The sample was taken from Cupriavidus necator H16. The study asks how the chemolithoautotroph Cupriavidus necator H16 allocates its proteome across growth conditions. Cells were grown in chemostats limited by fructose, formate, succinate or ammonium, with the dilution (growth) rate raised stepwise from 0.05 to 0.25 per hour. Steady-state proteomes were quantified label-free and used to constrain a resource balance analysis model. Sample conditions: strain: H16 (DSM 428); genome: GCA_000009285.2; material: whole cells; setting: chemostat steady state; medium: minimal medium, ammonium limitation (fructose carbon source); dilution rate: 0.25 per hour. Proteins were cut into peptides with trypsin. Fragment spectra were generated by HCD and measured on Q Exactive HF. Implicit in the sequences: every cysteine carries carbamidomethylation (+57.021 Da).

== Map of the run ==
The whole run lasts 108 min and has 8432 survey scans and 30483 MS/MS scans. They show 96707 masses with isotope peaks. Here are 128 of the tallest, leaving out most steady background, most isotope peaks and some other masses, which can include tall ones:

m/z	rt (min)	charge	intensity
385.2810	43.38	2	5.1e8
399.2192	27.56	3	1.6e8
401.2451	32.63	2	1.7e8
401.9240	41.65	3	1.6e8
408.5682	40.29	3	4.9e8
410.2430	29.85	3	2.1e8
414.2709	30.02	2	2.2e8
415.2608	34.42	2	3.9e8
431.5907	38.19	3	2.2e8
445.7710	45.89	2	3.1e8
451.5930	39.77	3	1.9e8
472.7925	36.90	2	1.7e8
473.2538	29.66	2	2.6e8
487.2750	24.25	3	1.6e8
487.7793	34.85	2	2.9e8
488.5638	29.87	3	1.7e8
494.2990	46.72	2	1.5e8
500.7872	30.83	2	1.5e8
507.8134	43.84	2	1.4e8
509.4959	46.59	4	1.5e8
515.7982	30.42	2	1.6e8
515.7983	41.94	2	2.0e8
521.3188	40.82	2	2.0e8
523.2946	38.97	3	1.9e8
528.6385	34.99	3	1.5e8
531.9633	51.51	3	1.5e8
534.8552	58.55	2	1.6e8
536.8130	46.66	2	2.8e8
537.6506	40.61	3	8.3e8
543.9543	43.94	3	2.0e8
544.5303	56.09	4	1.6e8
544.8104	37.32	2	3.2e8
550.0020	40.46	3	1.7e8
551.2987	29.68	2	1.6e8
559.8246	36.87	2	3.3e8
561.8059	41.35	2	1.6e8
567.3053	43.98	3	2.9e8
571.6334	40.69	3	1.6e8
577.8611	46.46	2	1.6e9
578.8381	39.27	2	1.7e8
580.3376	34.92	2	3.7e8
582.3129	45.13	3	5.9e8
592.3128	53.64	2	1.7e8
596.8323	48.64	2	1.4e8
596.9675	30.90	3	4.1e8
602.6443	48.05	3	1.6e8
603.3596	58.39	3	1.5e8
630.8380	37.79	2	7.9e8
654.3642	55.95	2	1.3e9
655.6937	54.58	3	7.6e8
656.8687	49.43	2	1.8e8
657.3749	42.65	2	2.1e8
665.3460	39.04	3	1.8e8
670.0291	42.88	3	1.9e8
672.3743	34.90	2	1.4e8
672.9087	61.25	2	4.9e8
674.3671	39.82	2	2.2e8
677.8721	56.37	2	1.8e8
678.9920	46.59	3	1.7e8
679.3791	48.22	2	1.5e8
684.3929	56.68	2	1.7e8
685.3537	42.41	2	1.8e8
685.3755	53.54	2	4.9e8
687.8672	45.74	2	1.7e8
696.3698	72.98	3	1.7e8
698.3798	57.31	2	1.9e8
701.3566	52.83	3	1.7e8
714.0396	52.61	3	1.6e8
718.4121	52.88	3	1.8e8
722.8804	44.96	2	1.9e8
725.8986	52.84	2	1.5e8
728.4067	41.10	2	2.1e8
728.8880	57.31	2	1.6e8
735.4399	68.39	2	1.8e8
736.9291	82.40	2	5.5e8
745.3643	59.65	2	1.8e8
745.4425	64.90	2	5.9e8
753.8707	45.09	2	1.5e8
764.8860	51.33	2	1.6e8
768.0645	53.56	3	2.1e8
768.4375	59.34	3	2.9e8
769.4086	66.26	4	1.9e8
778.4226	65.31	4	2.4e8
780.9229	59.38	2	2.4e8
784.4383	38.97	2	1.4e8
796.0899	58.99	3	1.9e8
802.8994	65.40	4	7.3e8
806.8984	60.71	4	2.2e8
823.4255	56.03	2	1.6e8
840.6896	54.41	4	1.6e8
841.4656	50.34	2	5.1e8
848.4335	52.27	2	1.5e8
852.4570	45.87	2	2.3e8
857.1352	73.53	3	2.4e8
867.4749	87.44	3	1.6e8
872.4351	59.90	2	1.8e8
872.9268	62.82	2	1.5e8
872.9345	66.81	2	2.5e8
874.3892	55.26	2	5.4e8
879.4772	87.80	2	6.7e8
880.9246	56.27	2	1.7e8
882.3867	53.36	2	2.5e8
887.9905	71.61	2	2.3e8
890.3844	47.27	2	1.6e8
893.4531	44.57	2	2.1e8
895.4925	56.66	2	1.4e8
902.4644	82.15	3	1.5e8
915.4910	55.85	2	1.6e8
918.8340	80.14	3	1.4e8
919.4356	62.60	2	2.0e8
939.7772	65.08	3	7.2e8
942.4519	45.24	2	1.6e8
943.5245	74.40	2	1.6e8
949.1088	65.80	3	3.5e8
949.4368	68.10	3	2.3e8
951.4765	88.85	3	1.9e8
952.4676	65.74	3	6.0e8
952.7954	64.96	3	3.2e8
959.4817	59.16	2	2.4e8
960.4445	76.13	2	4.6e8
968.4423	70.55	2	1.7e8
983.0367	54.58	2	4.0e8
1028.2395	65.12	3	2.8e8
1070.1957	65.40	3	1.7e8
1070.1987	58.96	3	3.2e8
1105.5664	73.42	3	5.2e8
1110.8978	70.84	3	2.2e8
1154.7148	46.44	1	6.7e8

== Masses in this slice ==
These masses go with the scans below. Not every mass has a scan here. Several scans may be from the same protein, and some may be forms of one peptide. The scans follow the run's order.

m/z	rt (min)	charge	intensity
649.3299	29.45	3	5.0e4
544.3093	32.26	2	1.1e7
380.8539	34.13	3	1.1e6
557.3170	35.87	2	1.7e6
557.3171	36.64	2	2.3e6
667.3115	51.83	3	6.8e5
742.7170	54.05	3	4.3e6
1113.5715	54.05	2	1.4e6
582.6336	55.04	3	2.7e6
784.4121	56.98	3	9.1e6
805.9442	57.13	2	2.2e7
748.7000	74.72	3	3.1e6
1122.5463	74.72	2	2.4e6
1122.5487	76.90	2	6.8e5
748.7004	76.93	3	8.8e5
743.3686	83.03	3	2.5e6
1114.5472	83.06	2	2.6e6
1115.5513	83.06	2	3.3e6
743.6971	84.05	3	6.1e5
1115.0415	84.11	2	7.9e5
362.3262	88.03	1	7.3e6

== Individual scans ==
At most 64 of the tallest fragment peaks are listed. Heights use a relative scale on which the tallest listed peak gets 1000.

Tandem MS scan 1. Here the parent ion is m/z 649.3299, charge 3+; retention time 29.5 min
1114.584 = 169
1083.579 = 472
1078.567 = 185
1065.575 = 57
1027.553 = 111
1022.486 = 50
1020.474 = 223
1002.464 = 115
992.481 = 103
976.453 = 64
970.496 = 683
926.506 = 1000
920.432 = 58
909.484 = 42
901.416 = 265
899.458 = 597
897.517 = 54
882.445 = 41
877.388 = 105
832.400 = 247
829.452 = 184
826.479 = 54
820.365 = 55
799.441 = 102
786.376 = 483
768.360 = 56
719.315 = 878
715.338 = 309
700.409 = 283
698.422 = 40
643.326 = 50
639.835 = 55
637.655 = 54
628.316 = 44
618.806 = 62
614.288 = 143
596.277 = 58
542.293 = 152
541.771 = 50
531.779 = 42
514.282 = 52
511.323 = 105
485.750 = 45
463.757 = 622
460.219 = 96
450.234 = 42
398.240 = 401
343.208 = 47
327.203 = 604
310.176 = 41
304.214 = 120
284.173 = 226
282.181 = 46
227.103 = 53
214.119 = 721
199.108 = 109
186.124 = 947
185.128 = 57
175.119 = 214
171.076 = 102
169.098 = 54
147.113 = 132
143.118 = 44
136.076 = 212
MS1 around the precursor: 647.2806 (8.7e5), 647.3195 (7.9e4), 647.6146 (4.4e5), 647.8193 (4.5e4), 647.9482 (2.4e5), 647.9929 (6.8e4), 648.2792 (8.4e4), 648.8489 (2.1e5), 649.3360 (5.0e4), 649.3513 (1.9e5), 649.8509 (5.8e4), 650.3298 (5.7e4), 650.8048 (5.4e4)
Assignment: RSVTCDISTPEGQQIVR, confident
Protein: CoA transferase (H16_A2770, Q0K822)
Fragment annotation:
  175.119 y1+
  700.409 y6+
  829.452 y7+
  926.506 y8+
  463.757 y8++
  1027.553 y9+
  514.282 y9++
  1114.584 y10+
  343.208 b3+
  719.315 b6+
  832.400 b7+
  460.219 b8++
  1020.474 b9+
  909.484 y8-NH3+
  214.119 b4-NH3++
  901.416 b8-H2O+
  1002.464 b9-H2O+
  992.481 a9+
  643.326 parent-H2O+++
  199.108 int. TP
  227.103 int. PE

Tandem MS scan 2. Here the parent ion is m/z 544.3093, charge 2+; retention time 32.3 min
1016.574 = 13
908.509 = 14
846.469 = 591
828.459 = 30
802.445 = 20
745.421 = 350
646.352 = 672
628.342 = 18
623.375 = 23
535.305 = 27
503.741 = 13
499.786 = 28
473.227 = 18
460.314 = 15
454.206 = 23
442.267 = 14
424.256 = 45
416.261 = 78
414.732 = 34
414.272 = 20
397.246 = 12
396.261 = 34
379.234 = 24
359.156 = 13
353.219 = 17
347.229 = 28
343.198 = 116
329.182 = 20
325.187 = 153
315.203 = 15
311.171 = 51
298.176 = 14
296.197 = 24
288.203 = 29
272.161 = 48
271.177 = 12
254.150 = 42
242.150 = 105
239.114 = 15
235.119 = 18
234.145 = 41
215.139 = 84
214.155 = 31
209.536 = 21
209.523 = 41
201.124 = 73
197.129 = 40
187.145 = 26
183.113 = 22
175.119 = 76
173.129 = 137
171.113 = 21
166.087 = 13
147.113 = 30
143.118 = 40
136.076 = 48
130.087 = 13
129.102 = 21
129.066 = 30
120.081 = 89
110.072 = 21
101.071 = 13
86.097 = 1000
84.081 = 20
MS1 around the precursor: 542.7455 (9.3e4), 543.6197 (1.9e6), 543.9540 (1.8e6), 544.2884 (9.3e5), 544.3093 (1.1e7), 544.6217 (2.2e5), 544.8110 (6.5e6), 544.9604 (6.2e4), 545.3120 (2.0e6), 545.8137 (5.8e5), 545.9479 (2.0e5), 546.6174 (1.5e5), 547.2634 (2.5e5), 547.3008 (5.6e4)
Assignment: AGITVTEQLR, confident
Protein: GTP cyclohydrolase-2 (ribA, Q0K0W1)
Fragment annotation:
  175.119 y1+
  288.203 y2+
  416.261 y3+
  646.352 y5+
  745.421 y6+
  846.469 y7+
  1016.574 y9+
  129.066 b2+
  242.150 b3+
  343.198 b4+
  442.267 b5+
  271.177 y2-NH3+
  628.342 y5-H2O+
  828.459 y7-H2O+
  414.732 y7-H2O++
  499.786 y9-H2O++
  325.187 b4-H2O+
  424.256 b5-H2O+
  101.071 a2+
  214.155 a3+
  315.203 a4+
  414.272 a5+
  535.305 parent-H2O++
  143.118 int. GI-CO
  171.113 int. GI
  173.129 int. TV-CO
  183.113 int. TV-H2O
  187.145 int. IT-CO
  197.129 int. IT-H2O
  201.124 int. TV
  215.139 int. IT
  254.150 int. GIT-H2O
  272.161 int. GIT
  359.156 int. TEQ
  86.097 immonium L/I

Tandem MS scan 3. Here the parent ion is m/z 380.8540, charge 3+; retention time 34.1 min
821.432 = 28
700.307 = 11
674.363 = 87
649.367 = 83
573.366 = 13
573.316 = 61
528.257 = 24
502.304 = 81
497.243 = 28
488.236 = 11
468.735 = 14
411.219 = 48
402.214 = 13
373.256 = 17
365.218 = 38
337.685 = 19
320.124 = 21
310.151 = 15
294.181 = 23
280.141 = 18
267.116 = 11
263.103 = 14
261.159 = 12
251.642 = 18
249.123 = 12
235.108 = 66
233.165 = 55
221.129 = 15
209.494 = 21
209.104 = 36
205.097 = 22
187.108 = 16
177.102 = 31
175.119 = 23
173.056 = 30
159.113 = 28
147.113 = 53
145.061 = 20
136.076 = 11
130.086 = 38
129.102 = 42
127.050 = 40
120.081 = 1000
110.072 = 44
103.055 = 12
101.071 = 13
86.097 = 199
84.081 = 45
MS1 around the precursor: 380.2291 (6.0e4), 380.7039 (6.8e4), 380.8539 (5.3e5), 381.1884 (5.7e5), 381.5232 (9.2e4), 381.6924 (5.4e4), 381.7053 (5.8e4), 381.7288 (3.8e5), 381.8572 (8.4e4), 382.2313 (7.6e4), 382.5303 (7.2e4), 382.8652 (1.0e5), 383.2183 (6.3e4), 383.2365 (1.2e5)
Assignment: FGDFTAHAFK, confident
Protein: GTP cyclohydrolase-2 (ribA, Q0K0W1)
Fragment annotation:
  147.113 y1+
  294.181 y2+
  365.218 y3+
  251.642 y4++
  573.316 y5+
  674.363 y6+
  337.685 y6++
  821.432 y7+
  411.219 y7++
  468.735 y8++
  497.243 y9++
  205.097 b2+
  320.124 b3+
  129.102 y1-H2O+
  130.086 y1-NH3+
  402.214 y7-H2O++
  488.236 y9-H2O++
  177.102 a2+
  145.061 int. GD-CO
  173.056 int. GD
  209.104 int. AH
  221.129 int. FT-CO
  235.108 int. DF-CO
  249.123 int. FT
  263.103 int. DF
  280.141 int. AHA
  310.151 int. TAH
  84.081 immonium K-NH3
  110.072 immonium H
  120.081 immonium F

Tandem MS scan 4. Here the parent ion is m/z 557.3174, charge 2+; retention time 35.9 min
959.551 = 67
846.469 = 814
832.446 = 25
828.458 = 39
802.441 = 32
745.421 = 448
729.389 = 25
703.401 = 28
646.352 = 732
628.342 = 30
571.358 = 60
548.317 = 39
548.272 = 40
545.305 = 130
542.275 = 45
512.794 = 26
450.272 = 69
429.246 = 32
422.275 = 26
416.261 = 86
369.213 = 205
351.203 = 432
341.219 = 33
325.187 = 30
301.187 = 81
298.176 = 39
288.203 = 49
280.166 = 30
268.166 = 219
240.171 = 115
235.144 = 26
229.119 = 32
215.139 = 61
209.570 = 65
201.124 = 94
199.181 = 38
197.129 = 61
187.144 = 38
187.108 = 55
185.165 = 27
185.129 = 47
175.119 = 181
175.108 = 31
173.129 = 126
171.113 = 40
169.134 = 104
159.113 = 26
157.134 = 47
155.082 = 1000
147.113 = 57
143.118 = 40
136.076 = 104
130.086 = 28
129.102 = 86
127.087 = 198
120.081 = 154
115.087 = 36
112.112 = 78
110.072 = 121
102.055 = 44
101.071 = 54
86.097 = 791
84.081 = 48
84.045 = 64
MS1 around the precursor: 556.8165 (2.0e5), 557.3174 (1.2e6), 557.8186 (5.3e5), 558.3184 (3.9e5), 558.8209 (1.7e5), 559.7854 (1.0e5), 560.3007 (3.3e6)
Against scan 2, this peptide measures about 26.02 Da heavier. Shared peaks include scan 2's y1+, y2+, y3+, y5+, y6+ and y7+. Shifted by that mass: scan 2's b2+ to 155.082, b3+ to 268.166, b4+ to 369.213.
Assignment: (+26)-AGITVTEQLR, probable
Protein: GTP cyclohydrolase-2 (ribA, Q0K0W1)
Fragment annotation:
  175.119 y1+
  288.203 y2+
  416.261 y3+
  545.305 y4+
  646.352 y5+
  745.421 y6+
  846.469 y7+
  959.551 y8+
  155.082 b2+
  268.166 b3+
  369.213 b4+
  628.342 y5-H2O+
  828.458 y7-H2O+
  351.203 b4-H2O+
  450.272 b5-H2O+
  127.087 a2+
  240.171 a3+
  341.219 a4+
  548.317 parent-H2O++
  143.118 int. GI-CO
  171.113 int. GI
  173.129 int. TV-CO
  187.144 int. IT-CO
  197.129 int. IT-H2O
  201.124 int. TV
  215.139 int. IT
  84.045 immonium E-H2O
  86.097 immonium L/I
  101.071 immonium Q
  102.055 immonium E

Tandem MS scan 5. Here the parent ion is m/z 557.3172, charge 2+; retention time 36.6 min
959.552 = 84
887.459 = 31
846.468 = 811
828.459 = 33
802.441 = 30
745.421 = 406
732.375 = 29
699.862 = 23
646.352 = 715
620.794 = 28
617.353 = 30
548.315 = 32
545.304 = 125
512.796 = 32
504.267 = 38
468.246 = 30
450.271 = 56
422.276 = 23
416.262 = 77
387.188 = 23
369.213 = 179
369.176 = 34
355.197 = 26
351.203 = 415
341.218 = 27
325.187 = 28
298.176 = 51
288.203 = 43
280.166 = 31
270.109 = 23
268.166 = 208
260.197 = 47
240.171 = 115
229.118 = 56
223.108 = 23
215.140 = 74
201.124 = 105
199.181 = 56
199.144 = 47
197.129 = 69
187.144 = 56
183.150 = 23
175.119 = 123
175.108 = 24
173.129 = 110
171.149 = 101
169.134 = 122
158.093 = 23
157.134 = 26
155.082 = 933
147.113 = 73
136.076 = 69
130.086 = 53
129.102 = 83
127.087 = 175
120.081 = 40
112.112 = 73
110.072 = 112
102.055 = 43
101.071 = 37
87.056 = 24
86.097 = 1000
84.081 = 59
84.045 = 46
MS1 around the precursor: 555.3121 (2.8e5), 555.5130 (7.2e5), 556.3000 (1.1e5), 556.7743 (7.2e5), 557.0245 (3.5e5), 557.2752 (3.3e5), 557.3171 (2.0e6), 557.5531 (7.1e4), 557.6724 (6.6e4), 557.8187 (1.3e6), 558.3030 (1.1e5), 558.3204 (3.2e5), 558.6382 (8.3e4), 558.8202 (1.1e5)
Same precursor as scan 4. Recurring here: scan 4's y1+, y2+, y3+, y4+, y5+, y6+, y7+ and y8+.
Assignment: (+26)-AGITVTEQLR, probable
Protein: GTP cyclohydrolase-2 (ribA, Q0K0W1)
Fragment annotation:
  175.119 y1+
  288.203 y2+
  416.262 y3+
  545.304 y4+
  646.352 y5+
  745.421 y6+
  846.468 y7+
  959.552 y8+
  155.082 b2+
  268.166 b3+
  369.213 b4+
  158.093 y1-NH3+
  828.459 y7-H2O+
  351.203 b4-H2O+
  450.271 b5-H2O+
  127.087 a2+
  240.171 a3+
  341.218 a4+
  548.315 parent-H2O++
  173.129 int. TV-CO
  187.144 int. IT-CO
  197.129 int. IT-H2O
  201.124 int. TV
  215.140 int. IT
  84.045 immonium E-H2O
  86.097 immonium L/I
  101.071 immonium Q
  102.055 immonium E

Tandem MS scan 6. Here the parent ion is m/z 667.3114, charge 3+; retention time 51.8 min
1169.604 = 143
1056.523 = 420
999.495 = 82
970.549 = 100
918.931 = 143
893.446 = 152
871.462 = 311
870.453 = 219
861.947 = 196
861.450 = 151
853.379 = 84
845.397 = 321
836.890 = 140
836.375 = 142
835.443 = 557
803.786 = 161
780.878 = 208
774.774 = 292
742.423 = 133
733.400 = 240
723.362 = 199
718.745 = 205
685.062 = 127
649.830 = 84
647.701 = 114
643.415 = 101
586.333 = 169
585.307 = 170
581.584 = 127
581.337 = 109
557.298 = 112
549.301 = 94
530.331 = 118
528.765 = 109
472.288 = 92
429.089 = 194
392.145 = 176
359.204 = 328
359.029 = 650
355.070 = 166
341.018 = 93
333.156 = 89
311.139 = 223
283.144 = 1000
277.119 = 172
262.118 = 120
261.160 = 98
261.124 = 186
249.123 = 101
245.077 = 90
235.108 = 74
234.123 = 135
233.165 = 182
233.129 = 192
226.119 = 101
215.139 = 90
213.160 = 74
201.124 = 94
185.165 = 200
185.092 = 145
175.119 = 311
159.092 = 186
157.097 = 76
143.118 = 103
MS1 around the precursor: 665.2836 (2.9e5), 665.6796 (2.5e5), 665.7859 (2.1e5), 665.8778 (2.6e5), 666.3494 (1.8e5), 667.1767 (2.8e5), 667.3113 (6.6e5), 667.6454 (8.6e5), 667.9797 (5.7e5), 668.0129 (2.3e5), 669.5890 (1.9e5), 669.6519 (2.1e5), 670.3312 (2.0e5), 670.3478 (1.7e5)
Assignment: YFEDFELGEHFNLPSR, confident
Protein: Dehydratase (H16_A3374, Q0K6C8)
Fragment annotation:
  175.119 y1+
  359.204 y3+
  472.288 y4+
  586.333 y5+
  733.400 y6+
  870.453 y7+
  999.495 y8+
  1056.523 y9+
  528.765 y9++
  1169.604 y10+
  585.307 y10++
  649.830 y11++
  723.362 y12++
  780.878 y13++
  845.397 y14++
  918.931 y15++
  311.139 b2+
  836.890 y14-NH3++
  283.144 a2+
  157.097 int. PS-CO
  185.092 int. PS
  234.123 int. FN-CO
  245.077 int. ED
  249.123 int. FE-CO
  262.118 int. FN
  277.119 int. FE
  392.145 int. FED

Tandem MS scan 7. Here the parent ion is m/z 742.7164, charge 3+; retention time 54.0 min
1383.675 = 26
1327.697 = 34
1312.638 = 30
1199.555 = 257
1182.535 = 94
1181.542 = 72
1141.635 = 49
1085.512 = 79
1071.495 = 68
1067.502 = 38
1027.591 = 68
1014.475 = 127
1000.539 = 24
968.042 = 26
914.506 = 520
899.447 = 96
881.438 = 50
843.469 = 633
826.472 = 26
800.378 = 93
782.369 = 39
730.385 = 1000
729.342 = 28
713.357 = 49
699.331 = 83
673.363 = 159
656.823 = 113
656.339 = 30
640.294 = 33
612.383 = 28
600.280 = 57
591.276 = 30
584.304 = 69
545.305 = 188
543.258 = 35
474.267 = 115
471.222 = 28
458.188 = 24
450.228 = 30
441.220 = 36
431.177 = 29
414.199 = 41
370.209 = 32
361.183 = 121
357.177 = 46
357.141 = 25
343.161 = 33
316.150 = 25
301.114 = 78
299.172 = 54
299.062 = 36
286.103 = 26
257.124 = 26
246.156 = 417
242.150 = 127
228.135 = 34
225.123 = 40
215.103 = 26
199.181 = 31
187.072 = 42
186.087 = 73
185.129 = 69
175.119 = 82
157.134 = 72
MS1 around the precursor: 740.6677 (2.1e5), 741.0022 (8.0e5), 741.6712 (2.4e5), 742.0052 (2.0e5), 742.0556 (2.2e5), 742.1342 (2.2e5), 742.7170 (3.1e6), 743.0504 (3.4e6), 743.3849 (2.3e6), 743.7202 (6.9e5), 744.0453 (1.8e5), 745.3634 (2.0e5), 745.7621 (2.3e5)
Assignment: LQDGGLDTVDANLALGQAIDAR, confident
Protein: GTP cyclohydrolase-2 (ribA, Q0K0W1)
Fragment annotation:
  175.119 y1+
  246.156 y2+
  361.183 y3+
  474.267 y4+
  545.305 y5+
  673.363 y6+
  730.385 y7+
  843.469 y8+
  914.506 y9+
  1027.591 y10+
  1141.635 y11+
  1327.697 y13+
  242.150 b2+
  357.177 b3+
  414.199 b4+
  471.222 b5+
  584.304 b6+
  699.331 b7+
  800.378 b8+
  899.447 b9+
  1014.475 b10+
  1085.512 b11+
  1199.555 b12+
  1312.638 b13+
  1383.675 b14+
  656.339 y6-NH3+
  713.357 y7-NH3+
  225.123 b2-NH3+
  782.369 b8-H2O+
  881.438 b9-H2O+
  1067.502 b11-H2O+
  1181.542 b12-H2O+
  1182.535 b12-NH3+
  157.134 int. LA-CO
  185.129 int. LA
  186.087 int. AN
  187.072 int. DA
  215.103 int. VD
  228.135 int. NL
  257.124 int. GQA
  299.172 int. ANL
  301.114 int. QDG
  316.150 int. DTV
  343.161 int. DGGL
  370.209 int. ANLA
  431.177 int. DTVD

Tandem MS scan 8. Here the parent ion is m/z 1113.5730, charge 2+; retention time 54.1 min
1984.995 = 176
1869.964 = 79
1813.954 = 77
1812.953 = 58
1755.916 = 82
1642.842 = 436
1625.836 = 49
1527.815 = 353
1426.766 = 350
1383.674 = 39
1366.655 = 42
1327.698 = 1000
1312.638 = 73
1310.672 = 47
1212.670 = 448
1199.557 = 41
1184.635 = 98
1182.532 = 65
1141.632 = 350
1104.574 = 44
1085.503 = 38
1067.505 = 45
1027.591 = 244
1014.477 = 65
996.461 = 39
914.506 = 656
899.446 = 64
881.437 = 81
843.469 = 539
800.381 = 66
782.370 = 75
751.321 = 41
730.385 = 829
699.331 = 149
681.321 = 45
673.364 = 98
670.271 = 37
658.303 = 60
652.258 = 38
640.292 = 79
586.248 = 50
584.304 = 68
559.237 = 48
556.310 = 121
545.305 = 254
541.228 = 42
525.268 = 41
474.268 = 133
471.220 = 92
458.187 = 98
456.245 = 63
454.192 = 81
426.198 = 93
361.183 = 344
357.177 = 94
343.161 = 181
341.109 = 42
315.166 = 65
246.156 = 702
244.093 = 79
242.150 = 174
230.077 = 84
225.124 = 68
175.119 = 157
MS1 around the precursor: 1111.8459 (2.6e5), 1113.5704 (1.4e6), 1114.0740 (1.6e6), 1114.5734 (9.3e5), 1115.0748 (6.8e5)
Same neutral mass as scan 7, in a different charge state and at about the same time. Recurring here: that scan's y5+, y6+, y7+, y8+, y9+, y10+, y11+ and y13+.
Assignment: LQDGGLDTVDANLALGQAIDAR, confident
Protein: GTP cyclohydrolase-2 (ribA, Q0K0W1)
Fragment annotation:
  175.119 y1+
  246.156 y2+
  361.183 y3+
  474.268 y4+
  545.305 y5+
  673.364 y6+
  730.385 y7+
  843.469 y8+
  914.506 y9+
  1027.591 y10+
  1141.632 y11+
  1212.670 y12+
  1327.698 y13+
  1426.766 y14+
  1527.815 y15+
  1642.842 y16+
  1755.916 y17+
  1812.953 y18+
  1869.964 y19+
  1984.995 y20+
  242.150 b2+
  357.177 b3+
  471.220 b5+
  584.304 b6+
  699.331 b7+
  800.381 b8+
  899.446 b9+
  1014.477 b10+
  1085.503 b11+
  1199.557 b12+
  1312.638 b13+
  1383.674 b14+
  1310.672 y13-NH3+
  225.124 b2-NH3+
  454.192 b5-NH3+
  681.321 b7-H2O+
  782.370 b8-H2O+
  881.437 b9-H2O+
  996.461 b10-H2O+
  1067.505 b11-H2O+
  1182.532 b12-NH3+
  1366.655 b14-NH3+
  556.310 a6+
  1104.574 parent-H2O++
  230.077 int. DGG
  244.093 int. QD
  343.161 int. DGGL
  1813.954 y18+ 13C

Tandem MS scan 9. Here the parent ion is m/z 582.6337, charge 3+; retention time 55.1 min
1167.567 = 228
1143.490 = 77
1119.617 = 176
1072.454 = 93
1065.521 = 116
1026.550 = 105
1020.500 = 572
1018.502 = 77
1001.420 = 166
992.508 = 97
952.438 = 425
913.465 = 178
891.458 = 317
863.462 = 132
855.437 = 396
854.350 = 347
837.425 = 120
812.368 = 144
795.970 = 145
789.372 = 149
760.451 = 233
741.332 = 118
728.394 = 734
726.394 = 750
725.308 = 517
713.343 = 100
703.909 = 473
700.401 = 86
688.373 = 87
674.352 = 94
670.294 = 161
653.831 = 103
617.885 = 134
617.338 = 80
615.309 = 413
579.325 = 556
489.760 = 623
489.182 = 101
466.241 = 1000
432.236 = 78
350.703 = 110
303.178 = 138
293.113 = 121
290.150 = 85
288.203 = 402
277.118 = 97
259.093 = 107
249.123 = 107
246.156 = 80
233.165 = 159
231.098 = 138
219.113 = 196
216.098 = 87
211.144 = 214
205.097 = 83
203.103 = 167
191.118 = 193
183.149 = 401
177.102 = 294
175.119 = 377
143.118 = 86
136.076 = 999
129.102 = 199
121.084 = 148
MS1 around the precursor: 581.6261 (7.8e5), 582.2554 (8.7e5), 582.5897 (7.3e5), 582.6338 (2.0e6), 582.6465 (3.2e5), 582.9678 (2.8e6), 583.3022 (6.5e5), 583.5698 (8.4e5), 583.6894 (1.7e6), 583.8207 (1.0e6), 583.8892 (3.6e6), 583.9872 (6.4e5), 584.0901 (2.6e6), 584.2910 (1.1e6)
Assignment: SLREELYEFIYQR, confident
Protein: DotU family type IV/VI secretion system protein (H16_B2417, Q0JYH5)
Fragment annotation:
  175.119 y1+
  303.178 y2+
  466.241 y3+
  579.325 y4+
  726.394 y5+
  855.437 y6+
  1018.502 y7+
  615.309 b5+
  728.394 b6+
  891.458 b7+
  1020.500 b8+
  1167.567 b9+
  837.425 y6-H2O+
  700.401 a6+
  863.462 a7+
  992.508 a8+
  231.098 int. EE-CO
  249.123 int. EF-CO
  259.093 int. EE
  277.118 int. EF
  293.113 int. YE
  136.076 immonium Y

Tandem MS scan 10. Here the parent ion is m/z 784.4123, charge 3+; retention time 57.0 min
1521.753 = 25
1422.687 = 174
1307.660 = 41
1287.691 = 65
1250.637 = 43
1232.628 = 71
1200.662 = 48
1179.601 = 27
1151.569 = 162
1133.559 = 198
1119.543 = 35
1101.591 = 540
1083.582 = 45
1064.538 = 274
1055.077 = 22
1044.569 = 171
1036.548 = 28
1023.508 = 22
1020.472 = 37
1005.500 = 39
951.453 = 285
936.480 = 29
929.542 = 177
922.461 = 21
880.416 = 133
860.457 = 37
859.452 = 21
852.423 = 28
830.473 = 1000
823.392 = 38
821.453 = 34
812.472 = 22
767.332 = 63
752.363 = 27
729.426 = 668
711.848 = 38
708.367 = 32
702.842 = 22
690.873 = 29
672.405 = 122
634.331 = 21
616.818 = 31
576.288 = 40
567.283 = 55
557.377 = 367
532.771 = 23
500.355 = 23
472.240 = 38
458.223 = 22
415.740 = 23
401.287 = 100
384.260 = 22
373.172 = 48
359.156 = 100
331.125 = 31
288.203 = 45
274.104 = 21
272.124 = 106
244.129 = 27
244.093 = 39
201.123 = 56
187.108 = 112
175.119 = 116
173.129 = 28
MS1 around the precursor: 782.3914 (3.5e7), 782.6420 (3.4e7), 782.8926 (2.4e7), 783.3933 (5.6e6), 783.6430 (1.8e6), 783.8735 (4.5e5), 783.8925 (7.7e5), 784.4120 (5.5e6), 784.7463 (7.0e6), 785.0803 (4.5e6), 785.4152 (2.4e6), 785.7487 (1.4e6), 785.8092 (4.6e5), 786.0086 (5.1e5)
Assignment: GADSGIEHLALSVGDVTGDGVLIR, confident
Protein: GTP cyclohydrolase-2 (ribA, Q0K0W1)
Fragment annotation:
  175.119 y1+
  288.203 y2+
  401.287 y3+
  500.355 y4+
  557.377 y5+
  672.405 y6+
  729.426 y7+
  830.473 y8+
  415.740 y8++
  929.542 y9+
  1044.569 y10+
  1101.591 y11+
  1200.662 y12+
  1287.691 y13+
  244.093 b3+
  331.125 b4+
  767.332 b8+
  880.416 b9+
  951.453 b10+
  1064.538 b11+
  532.771 b11++
  1151.569 b12+
  576.288 b12++
  1250.637 b13+
  1307.660 b14+
  1422.687 b15+
  711.848 b15++
  1521.753 b16+
  384.260 y3-NH3+
  1083.582 y11-H2O+
  1133.559 b12-H2O+
  567.283 b12-H2O++
  1232.628 b13-H2O+
  616.818 b13-H2O++
  702.842 b15-H2O++
  1023.508 b22-H2O++
  852.423 a9+
  1036.548 a11+
  173.129 int. LS-CO
  187.108 int. SV
  201.123 int. LS
  244.129 int. SVG
  272.124 int. VGD
  274.104 int. ADS
  359.156 int. SVGD
  373.172 int. DSGI

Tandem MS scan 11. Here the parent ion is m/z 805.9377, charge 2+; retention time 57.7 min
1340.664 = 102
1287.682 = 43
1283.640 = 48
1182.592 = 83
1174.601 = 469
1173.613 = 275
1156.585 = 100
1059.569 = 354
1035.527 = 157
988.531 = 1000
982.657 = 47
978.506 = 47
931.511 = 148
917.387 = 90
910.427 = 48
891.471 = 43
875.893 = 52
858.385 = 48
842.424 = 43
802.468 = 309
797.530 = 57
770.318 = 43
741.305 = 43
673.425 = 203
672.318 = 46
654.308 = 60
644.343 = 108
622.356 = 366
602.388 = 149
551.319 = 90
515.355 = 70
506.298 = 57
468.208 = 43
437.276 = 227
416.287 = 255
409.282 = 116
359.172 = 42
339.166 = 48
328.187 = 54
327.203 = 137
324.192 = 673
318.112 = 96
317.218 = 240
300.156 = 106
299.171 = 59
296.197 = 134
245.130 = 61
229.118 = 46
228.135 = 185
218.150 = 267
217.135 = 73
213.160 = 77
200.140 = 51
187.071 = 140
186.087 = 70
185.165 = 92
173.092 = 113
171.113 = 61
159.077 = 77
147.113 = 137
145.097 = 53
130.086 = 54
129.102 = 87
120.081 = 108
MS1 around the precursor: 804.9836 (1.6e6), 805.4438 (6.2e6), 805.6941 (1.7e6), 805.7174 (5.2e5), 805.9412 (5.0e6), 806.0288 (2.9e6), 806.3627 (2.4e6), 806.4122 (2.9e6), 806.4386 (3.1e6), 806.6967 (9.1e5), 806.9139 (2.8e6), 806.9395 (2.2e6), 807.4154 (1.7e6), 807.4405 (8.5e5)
Assignment: none found

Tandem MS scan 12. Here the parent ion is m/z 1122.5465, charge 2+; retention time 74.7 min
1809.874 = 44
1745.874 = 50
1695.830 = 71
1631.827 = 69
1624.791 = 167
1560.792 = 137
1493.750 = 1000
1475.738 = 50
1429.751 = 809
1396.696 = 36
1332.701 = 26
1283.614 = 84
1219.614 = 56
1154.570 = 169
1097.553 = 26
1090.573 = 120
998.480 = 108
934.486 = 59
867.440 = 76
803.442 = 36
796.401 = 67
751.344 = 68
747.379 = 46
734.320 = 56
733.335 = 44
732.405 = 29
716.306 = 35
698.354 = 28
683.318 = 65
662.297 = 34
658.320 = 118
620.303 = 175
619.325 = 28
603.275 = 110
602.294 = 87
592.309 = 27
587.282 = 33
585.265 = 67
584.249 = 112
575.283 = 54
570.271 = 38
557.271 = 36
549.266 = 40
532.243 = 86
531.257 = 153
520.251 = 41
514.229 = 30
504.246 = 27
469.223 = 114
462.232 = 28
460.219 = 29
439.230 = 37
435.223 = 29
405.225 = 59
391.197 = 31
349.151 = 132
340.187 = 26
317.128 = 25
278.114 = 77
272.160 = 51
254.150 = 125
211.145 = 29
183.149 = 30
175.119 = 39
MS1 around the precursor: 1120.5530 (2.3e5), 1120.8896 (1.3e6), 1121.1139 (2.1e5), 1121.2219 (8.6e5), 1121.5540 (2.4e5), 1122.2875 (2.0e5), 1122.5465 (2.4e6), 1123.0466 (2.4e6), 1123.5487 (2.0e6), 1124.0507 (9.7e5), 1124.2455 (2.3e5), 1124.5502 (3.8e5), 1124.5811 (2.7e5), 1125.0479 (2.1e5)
Assignment: ASIYNAMPLEGVMALVDFM(ox)R, confident
Protein: Phosphoserine aminotransferase (serC, Q0KDI3)
Fragment annotation:
  175.119 y1+
  469.223 y3+
  584.249 y4+
  683.318 y5+
  796.401 y6+
  867.440 y7+
  998.480 y8+
  1097.553 y9+
  1154.570 y10+
  1283.614 y11+
  1396.696 y12+
  1493.750 y13+
  747.379 y13++
  1624.791 y14+
  1695.830 y15+
  1809.874 y16+
  272.160 b3+
  435.223 b4+
  549.266 b5+
  620.303 b6+
  751.344 b7+
  405.225 y3-CH4SO+
  520.251 y4-CH4SO+
  732.405 y6-CH4SO+
  803.442 y7-CH4SO+
  934.486 y8-CH4SO+
  1090.573 y10-CH4SO+
  1219.614 y11-CH4SO+
  1332.701 y12-CH4SO+
  1429.751 y13-CH4SO+
  1475.738 y13-H2O+
  1560.792 y14-CH4SO+
  1631.827 y15-CH4SO+
  1745.874 y16-CH4SO+
  254.150 b3-H2O+
  531.257 b5-H2O+
  532.243 b5-NH3+
  602.294 b6-H2O+
  603.275 b6-NH3+
  733.335 b7-H2O+
  734.320 b7-NH3+
  592.309 a6+
  183.149 int. PL-CO
  211.145 int. PL
  278.114 int. YN
  317.128 int. NAM
  340.187 int. PLE
  349.151 int. YNA
  391.197 int. IYN
  462.232 int. IYNA

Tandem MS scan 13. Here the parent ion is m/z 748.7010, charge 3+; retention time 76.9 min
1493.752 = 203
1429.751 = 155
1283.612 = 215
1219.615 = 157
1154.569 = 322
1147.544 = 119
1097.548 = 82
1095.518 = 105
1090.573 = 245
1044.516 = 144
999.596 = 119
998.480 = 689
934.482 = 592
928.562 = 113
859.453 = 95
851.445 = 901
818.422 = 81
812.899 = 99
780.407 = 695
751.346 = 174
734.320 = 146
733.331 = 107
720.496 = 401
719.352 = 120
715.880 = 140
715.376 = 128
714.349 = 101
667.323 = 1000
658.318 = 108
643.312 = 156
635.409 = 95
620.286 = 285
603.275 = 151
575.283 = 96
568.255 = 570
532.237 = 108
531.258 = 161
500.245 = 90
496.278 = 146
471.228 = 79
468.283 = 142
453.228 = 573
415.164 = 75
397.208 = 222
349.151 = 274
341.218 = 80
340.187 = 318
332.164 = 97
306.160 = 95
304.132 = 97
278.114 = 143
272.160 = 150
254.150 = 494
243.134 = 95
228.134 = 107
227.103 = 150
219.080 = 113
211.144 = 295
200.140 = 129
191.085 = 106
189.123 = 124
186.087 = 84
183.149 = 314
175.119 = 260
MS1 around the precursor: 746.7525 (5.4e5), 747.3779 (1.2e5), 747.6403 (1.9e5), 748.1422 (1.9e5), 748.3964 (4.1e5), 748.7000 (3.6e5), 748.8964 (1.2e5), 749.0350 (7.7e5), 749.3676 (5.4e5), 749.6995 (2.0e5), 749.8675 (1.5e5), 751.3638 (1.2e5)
The same neutral mass as scan 12, at another charge, but 2 min later. A modification may sit on another residue here, which would move the fragments between the two sites. Shared peaks include that scan's b3+, b7+, y1+, y8+, y9+, y10+, y11+ and y13+.
Assignment: ASIYNAMPLEGVM(ox)ALVDFMR, confident
Protein: Phosphoserine aminotransferase (serC, Q0KDI3)
Fragment annotation:
  175.119 y1+
  306.160 y2+
  453.228 y3+
  568.255 y4+
  667.323 y5+
  780.407 y6+
  851.445 y7+
  998.480 y8+
  1097.548 y9+
  1154.569 y10+
  1283.612 y11+
  1493.752 y13+
  812.899 y14++
  658.318 y17+++
  272.160 b3+
  751.346 b7+
  1147.544 b11+
  934.482 y8-CH4SO+
  1090.573 y10-CH4SO+
  1219.615 y11-CH4SO+
  1429.751 y13-CH4SO+
  254.150 b3-H2O+
  531.258 b5-H2O+
  532.237 b5-NH3+
  603.275 b6-NH3+
  733.331 b7-H2O+
  734.320 b7-NH3+
  183.149 int. PL-CO
  186.087 int. NA
  191.085 int. M(ox)A-CO
  211.144 int. PL
  219.080 int. M(ox)A
  243.134 int. LE
  278.114 int. YN
  304.132 int. GVM(ox)
  332.164 int. M(ox)AL
  340.187 int. PLE
  349.151 int. YNA
  397.208 int. PLEG
  471.228 int. MPLE
  496.278 int. PLEGV
  643.312 int. PLEGVM(ox)
Probable second peptide in the scan: LINELASSGVAVLM(ox)ISSELPEVVGLCDR (4+), giving b3+ 341.218, y5+ 620.286, y6+ 719.352, y7+ 818.422, y9+ 1044.516

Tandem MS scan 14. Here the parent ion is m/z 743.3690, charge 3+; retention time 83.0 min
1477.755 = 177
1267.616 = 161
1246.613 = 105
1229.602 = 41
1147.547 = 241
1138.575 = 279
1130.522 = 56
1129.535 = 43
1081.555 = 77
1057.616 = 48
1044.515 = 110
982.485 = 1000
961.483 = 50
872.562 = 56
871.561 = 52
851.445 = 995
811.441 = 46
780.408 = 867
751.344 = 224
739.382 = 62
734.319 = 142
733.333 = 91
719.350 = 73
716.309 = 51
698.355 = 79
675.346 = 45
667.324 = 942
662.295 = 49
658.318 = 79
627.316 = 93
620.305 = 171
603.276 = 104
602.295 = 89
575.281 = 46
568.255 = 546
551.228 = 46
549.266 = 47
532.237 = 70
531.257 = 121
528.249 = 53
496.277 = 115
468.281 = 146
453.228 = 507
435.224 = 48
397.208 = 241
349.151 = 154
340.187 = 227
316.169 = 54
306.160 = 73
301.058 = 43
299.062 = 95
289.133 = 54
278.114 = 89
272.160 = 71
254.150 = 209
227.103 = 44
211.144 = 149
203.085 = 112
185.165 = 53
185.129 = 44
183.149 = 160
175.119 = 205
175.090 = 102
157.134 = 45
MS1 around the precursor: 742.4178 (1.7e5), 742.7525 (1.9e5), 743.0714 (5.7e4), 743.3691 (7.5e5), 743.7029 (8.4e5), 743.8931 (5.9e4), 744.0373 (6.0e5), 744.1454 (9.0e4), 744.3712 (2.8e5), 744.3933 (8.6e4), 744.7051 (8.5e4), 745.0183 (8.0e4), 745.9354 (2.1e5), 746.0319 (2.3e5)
Relative to scan 12, this peptide measures about 15.99 Da lighter. Recurring here: scan 12's b3+, b4+, b5+, b6+, b7+ and y1+. Shifted by that mass: that scan's y3+ to 453.228, y4+ to 568.255, y5+ to 667.324, y6+ to 780.408, y7+ to 851.445.
Assignment: ASIYNAMPLEGVMALVDFMR, confident
Protein: Phosphoserine aminotransferase (serC, Q0KDI3)
Fragment annotation:
  175.119 y1+
  306.160 y2+
  453.228 y3+
  568.255 y4+
  667.324 y5+
  780.408 y6+
  851.445 y7+
  982.485 y8+
  1081.555 y9+
  1138.575 y10+
  1267.616 y11+
  1477.755 y13+
  739.382 y13++
  272.160 b3+
  435.224 b4+
  549.266 b5+
  620.305 b6+
  751.344 b7+
  961.483 b9+
  1147.547 b11+
  1246.613 b12+
  289.133 y2-NH3+
  551.228 y4-NH3+
  254.150 b3-H2O+
  531.257 b5-H2O+
  532.237 b5-NH3+
  602.295 b6-H2O+
  603.276 b6-NH3+
  733.333 b7-H2O+
  734.319 b7-NH3+
  1129.535 b11-H2O+
  1130.522 b11-NH3+
  157.134 int. AL-CO
  175.090 int. AM-CO
  183.149 int. PL-CO
  185.129 int. AL
  203.085 int. AM
  211.144 int. PL
  278.114 int. YN
  316.169 int. MAL
  340.187 int. PLE
  349.151 int. YNA
  397.208 int. PLEG
  496.277 int. PLEGV
  627.316 int. PLEGVM

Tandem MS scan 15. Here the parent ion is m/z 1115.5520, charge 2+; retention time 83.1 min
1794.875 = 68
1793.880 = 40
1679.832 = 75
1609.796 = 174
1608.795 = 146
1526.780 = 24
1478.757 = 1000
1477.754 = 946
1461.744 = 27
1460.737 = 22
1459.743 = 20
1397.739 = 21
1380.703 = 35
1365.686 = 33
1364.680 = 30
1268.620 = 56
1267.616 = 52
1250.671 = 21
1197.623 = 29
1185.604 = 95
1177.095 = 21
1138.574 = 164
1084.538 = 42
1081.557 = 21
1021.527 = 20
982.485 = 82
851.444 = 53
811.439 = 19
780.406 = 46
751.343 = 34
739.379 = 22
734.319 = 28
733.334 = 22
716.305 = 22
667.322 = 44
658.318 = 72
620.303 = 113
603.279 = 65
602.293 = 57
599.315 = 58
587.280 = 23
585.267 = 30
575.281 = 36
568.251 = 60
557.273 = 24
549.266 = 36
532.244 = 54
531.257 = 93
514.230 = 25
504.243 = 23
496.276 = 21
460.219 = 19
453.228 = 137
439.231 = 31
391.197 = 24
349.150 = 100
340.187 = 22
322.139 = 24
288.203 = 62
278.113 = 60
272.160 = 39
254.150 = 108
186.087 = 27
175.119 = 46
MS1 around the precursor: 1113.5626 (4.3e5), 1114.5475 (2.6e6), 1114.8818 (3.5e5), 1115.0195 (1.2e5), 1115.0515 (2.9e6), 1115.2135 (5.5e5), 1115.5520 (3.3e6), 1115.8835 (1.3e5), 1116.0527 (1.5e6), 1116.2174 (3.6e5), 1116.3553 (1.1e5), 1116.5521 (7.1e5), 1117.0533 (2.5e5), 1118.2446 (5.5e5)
Assignment: ASIYNAMPLEGVMALVDFMR via the M+2 peak, confident
Protein: Phosphoserine aminotransferase (serC, Q0KDI3)
Fragment annotation:
  175.119 y1+
  453.228 y3+
  568.251 y4+
  667.322 y5+
  780.406 y6+
  851.444 y7+
  982.485 y8+
  1081.557 y9+
  1138.574 y10+
  1267.616 y11+
  1380.703 y12+
  1477.754 y13+
  739.379 y13++
  1608.795 y14+
  1679.832 y15+
  1793.880 y16+
  272.160 b3+
  549.266 b5+
  620.303 b6+
  751.343 b7+
  1459.743 y13-H2O+
  1460.737 y13-NH3+
  254.150 b3-H2O+
  531.257 b5-H2O+
  532.244 b5-NH3+
  602.293 b6-H2O+
  603.279 b6-NH3+
  733.334 b7-H2O+
  734.319 b7-NH3+
  186.087 int. NA
  278.113 int. YN
  340.187 int. PLE
  349.150 int. YNA
  391.197 int. IYN
  496.276 int. PLEGV
  1268.620 y11+ 13C
  1461.744 y13-NH3+ 13C
  1478.757 y13+ 13C
  1609.796 y14+ 13C
  1794.875 y16+ 13C

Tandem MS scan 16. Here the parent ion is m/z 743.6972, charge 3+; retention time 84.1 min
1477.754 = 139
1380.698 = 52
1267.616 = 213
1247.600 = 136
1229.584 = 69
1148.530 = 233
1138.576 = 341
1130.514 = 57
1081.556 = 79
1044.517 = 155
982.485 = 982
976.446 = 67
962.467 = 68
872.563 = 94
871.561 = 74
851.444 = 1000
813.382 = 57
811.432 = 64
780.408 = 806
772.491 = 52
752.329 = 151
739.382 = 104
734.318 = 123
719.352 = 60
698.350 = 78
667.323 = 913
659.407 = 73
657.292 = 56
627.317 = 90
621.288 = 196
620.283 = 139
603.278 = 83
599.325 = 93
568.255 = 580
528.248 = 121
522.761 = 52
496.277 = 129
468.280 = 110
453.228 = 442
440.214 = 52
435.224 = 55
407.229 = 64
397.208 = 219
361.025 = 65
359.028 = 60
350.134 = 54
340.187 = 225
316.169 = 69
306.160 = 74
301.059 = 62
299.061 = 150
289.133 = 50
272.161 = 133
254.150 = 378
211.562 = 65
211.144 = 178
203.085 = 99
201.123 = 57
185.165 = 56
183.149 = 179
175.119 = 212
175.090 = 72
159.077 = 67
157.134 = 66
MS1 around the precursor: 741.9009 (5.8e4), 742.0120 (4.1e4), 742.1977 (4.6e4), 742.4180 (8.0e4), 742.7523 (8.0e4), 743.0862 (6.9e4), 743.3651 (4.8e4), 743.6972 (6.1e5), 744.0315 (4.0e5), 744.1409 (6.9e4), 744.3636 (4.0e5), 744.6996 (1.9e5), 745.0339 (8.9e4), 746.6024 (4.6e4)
Against scan 14, this peptide measures about 0.98 Da heavier. Recurring here: scan 14's y6+, y7+, y8+, y9+, y10+, y11+, y13+ and y13++. Shifted by that mass: that scan's b6+ to 621.288, b7+ to 752.329, b9+ to 962.467, b11+ to 1148.530, b12+ to 1247.600.
Assignment: ASIYN(deam)AMPLEGVMALVDFMR, confident
Protein: Phosphoserine aminotransferase (serC, Q0KDI3)
Fragment annotation:
  175.119 y1+
  306.160 y2+
  453.228 y3+
  568.255 y4+
  667.323 y5+
  780.408 y6+
  851.444 y7+
  982.485 y8+
  1081.556 y9+
  1138.576 y10+
  1267.616 y11+
  1380.698 y12+
  1477.754 y13+
  739.382 y13++
  159.077 b2+
  272.161 b3+
  435.224 b4+
  621.288 b6+
  752.329 b7+
  962.467 b9+
  1148.530 b11+
  1247.600 b12+
  289.133 y2-NH3+
  254.150 b3-H2O+
  603.278 b6-H2O+
  734.318 b7-H2O+
  1130.514 b11-H2O+
  1229.584 b12-H2O+
  407.229 a4+
  175.090 int. AM-CO
  183.149 int. PL-CO
  201.123 int. SI
  203.085 int. AM
  211.144 int. PL
  316.169 int. MAL
  340.187 int. PLE
  350.134 int. YN(deam)A
  397.208 int. PLEG
  496.277 int. PLEGV
  627.317 int. PLEGVM

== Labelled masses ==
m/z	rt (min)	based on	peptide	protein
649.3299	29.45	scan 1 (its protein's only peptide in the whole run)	RSVTCDISTPEGQQIVR	CoA transferase (Q0K822) (rests on one peptide)
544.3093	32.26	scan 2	AGITVTEQLR	ribA
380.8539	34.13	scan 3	FGDFTAHAFK	ribA
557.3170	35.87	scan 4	(+26)-AGITVTEQLR	ribA
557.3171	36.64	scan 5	(+26)-AGITVTEQLR	ribA
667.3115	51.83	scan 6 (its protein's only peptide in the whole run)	YFEDFELGEHFNLPSR	Dehydratase (Q0K6C8) (rests on one peptide)
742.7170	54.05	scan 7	LQDGGLDTVDANLALGQAIDAR	ribA
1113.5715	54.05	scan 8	LQDGGLDTVDANLALGQAIDAR	ribA
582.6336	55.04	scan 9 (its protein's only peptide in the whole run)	SLREELYEFIYQR	DotU family type IV/VI secretion system protein (Q0JYH5) (rests on one peptide)
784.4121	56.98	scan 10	GADSGIEHLALSVGDVTGDGVLIR	ribA
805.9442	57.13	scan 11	unknown	-
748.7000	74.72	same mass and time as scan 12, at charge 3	ASIYNAMPLEGVMALVDFM(ox)R	serC
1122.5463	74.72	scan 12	ASIYNAMPLEGVMALVDFM(ox)R	serC
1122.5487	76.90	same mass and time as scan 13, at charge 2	ASIYNAMPLEGVM(ox)ALVDFMR	serC
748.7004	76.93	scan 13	ASIYNAMPLEGVM(ox)ALVDFMR	serC
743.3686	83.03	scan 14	ASIYNAMPLEGVMALVDFMR	serC
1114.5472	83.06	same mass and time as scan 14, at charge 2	ASIYNAMPLEGVMALVDFMR	serC
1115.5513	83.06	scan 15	ASIYNAMPLEGVMALVDFMR via the M+2 peak	serC
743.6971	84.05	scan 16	ASIYN(deam)AMPLEGVMALVDFMR	serC
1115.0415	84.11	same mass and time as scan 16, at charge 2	ASIYN(deam)AMPLEGVMALVDFMR	serC
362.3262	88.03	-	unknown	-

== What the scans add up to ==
- Scans 2, 3, 4, 5, 7, 8 and 10: 4 peptides of GTP cyclohydrolase-2 (ribA, Q0K0W1). These scans cover residues 18-51, 110-131 and 164-173 of its 198 residues.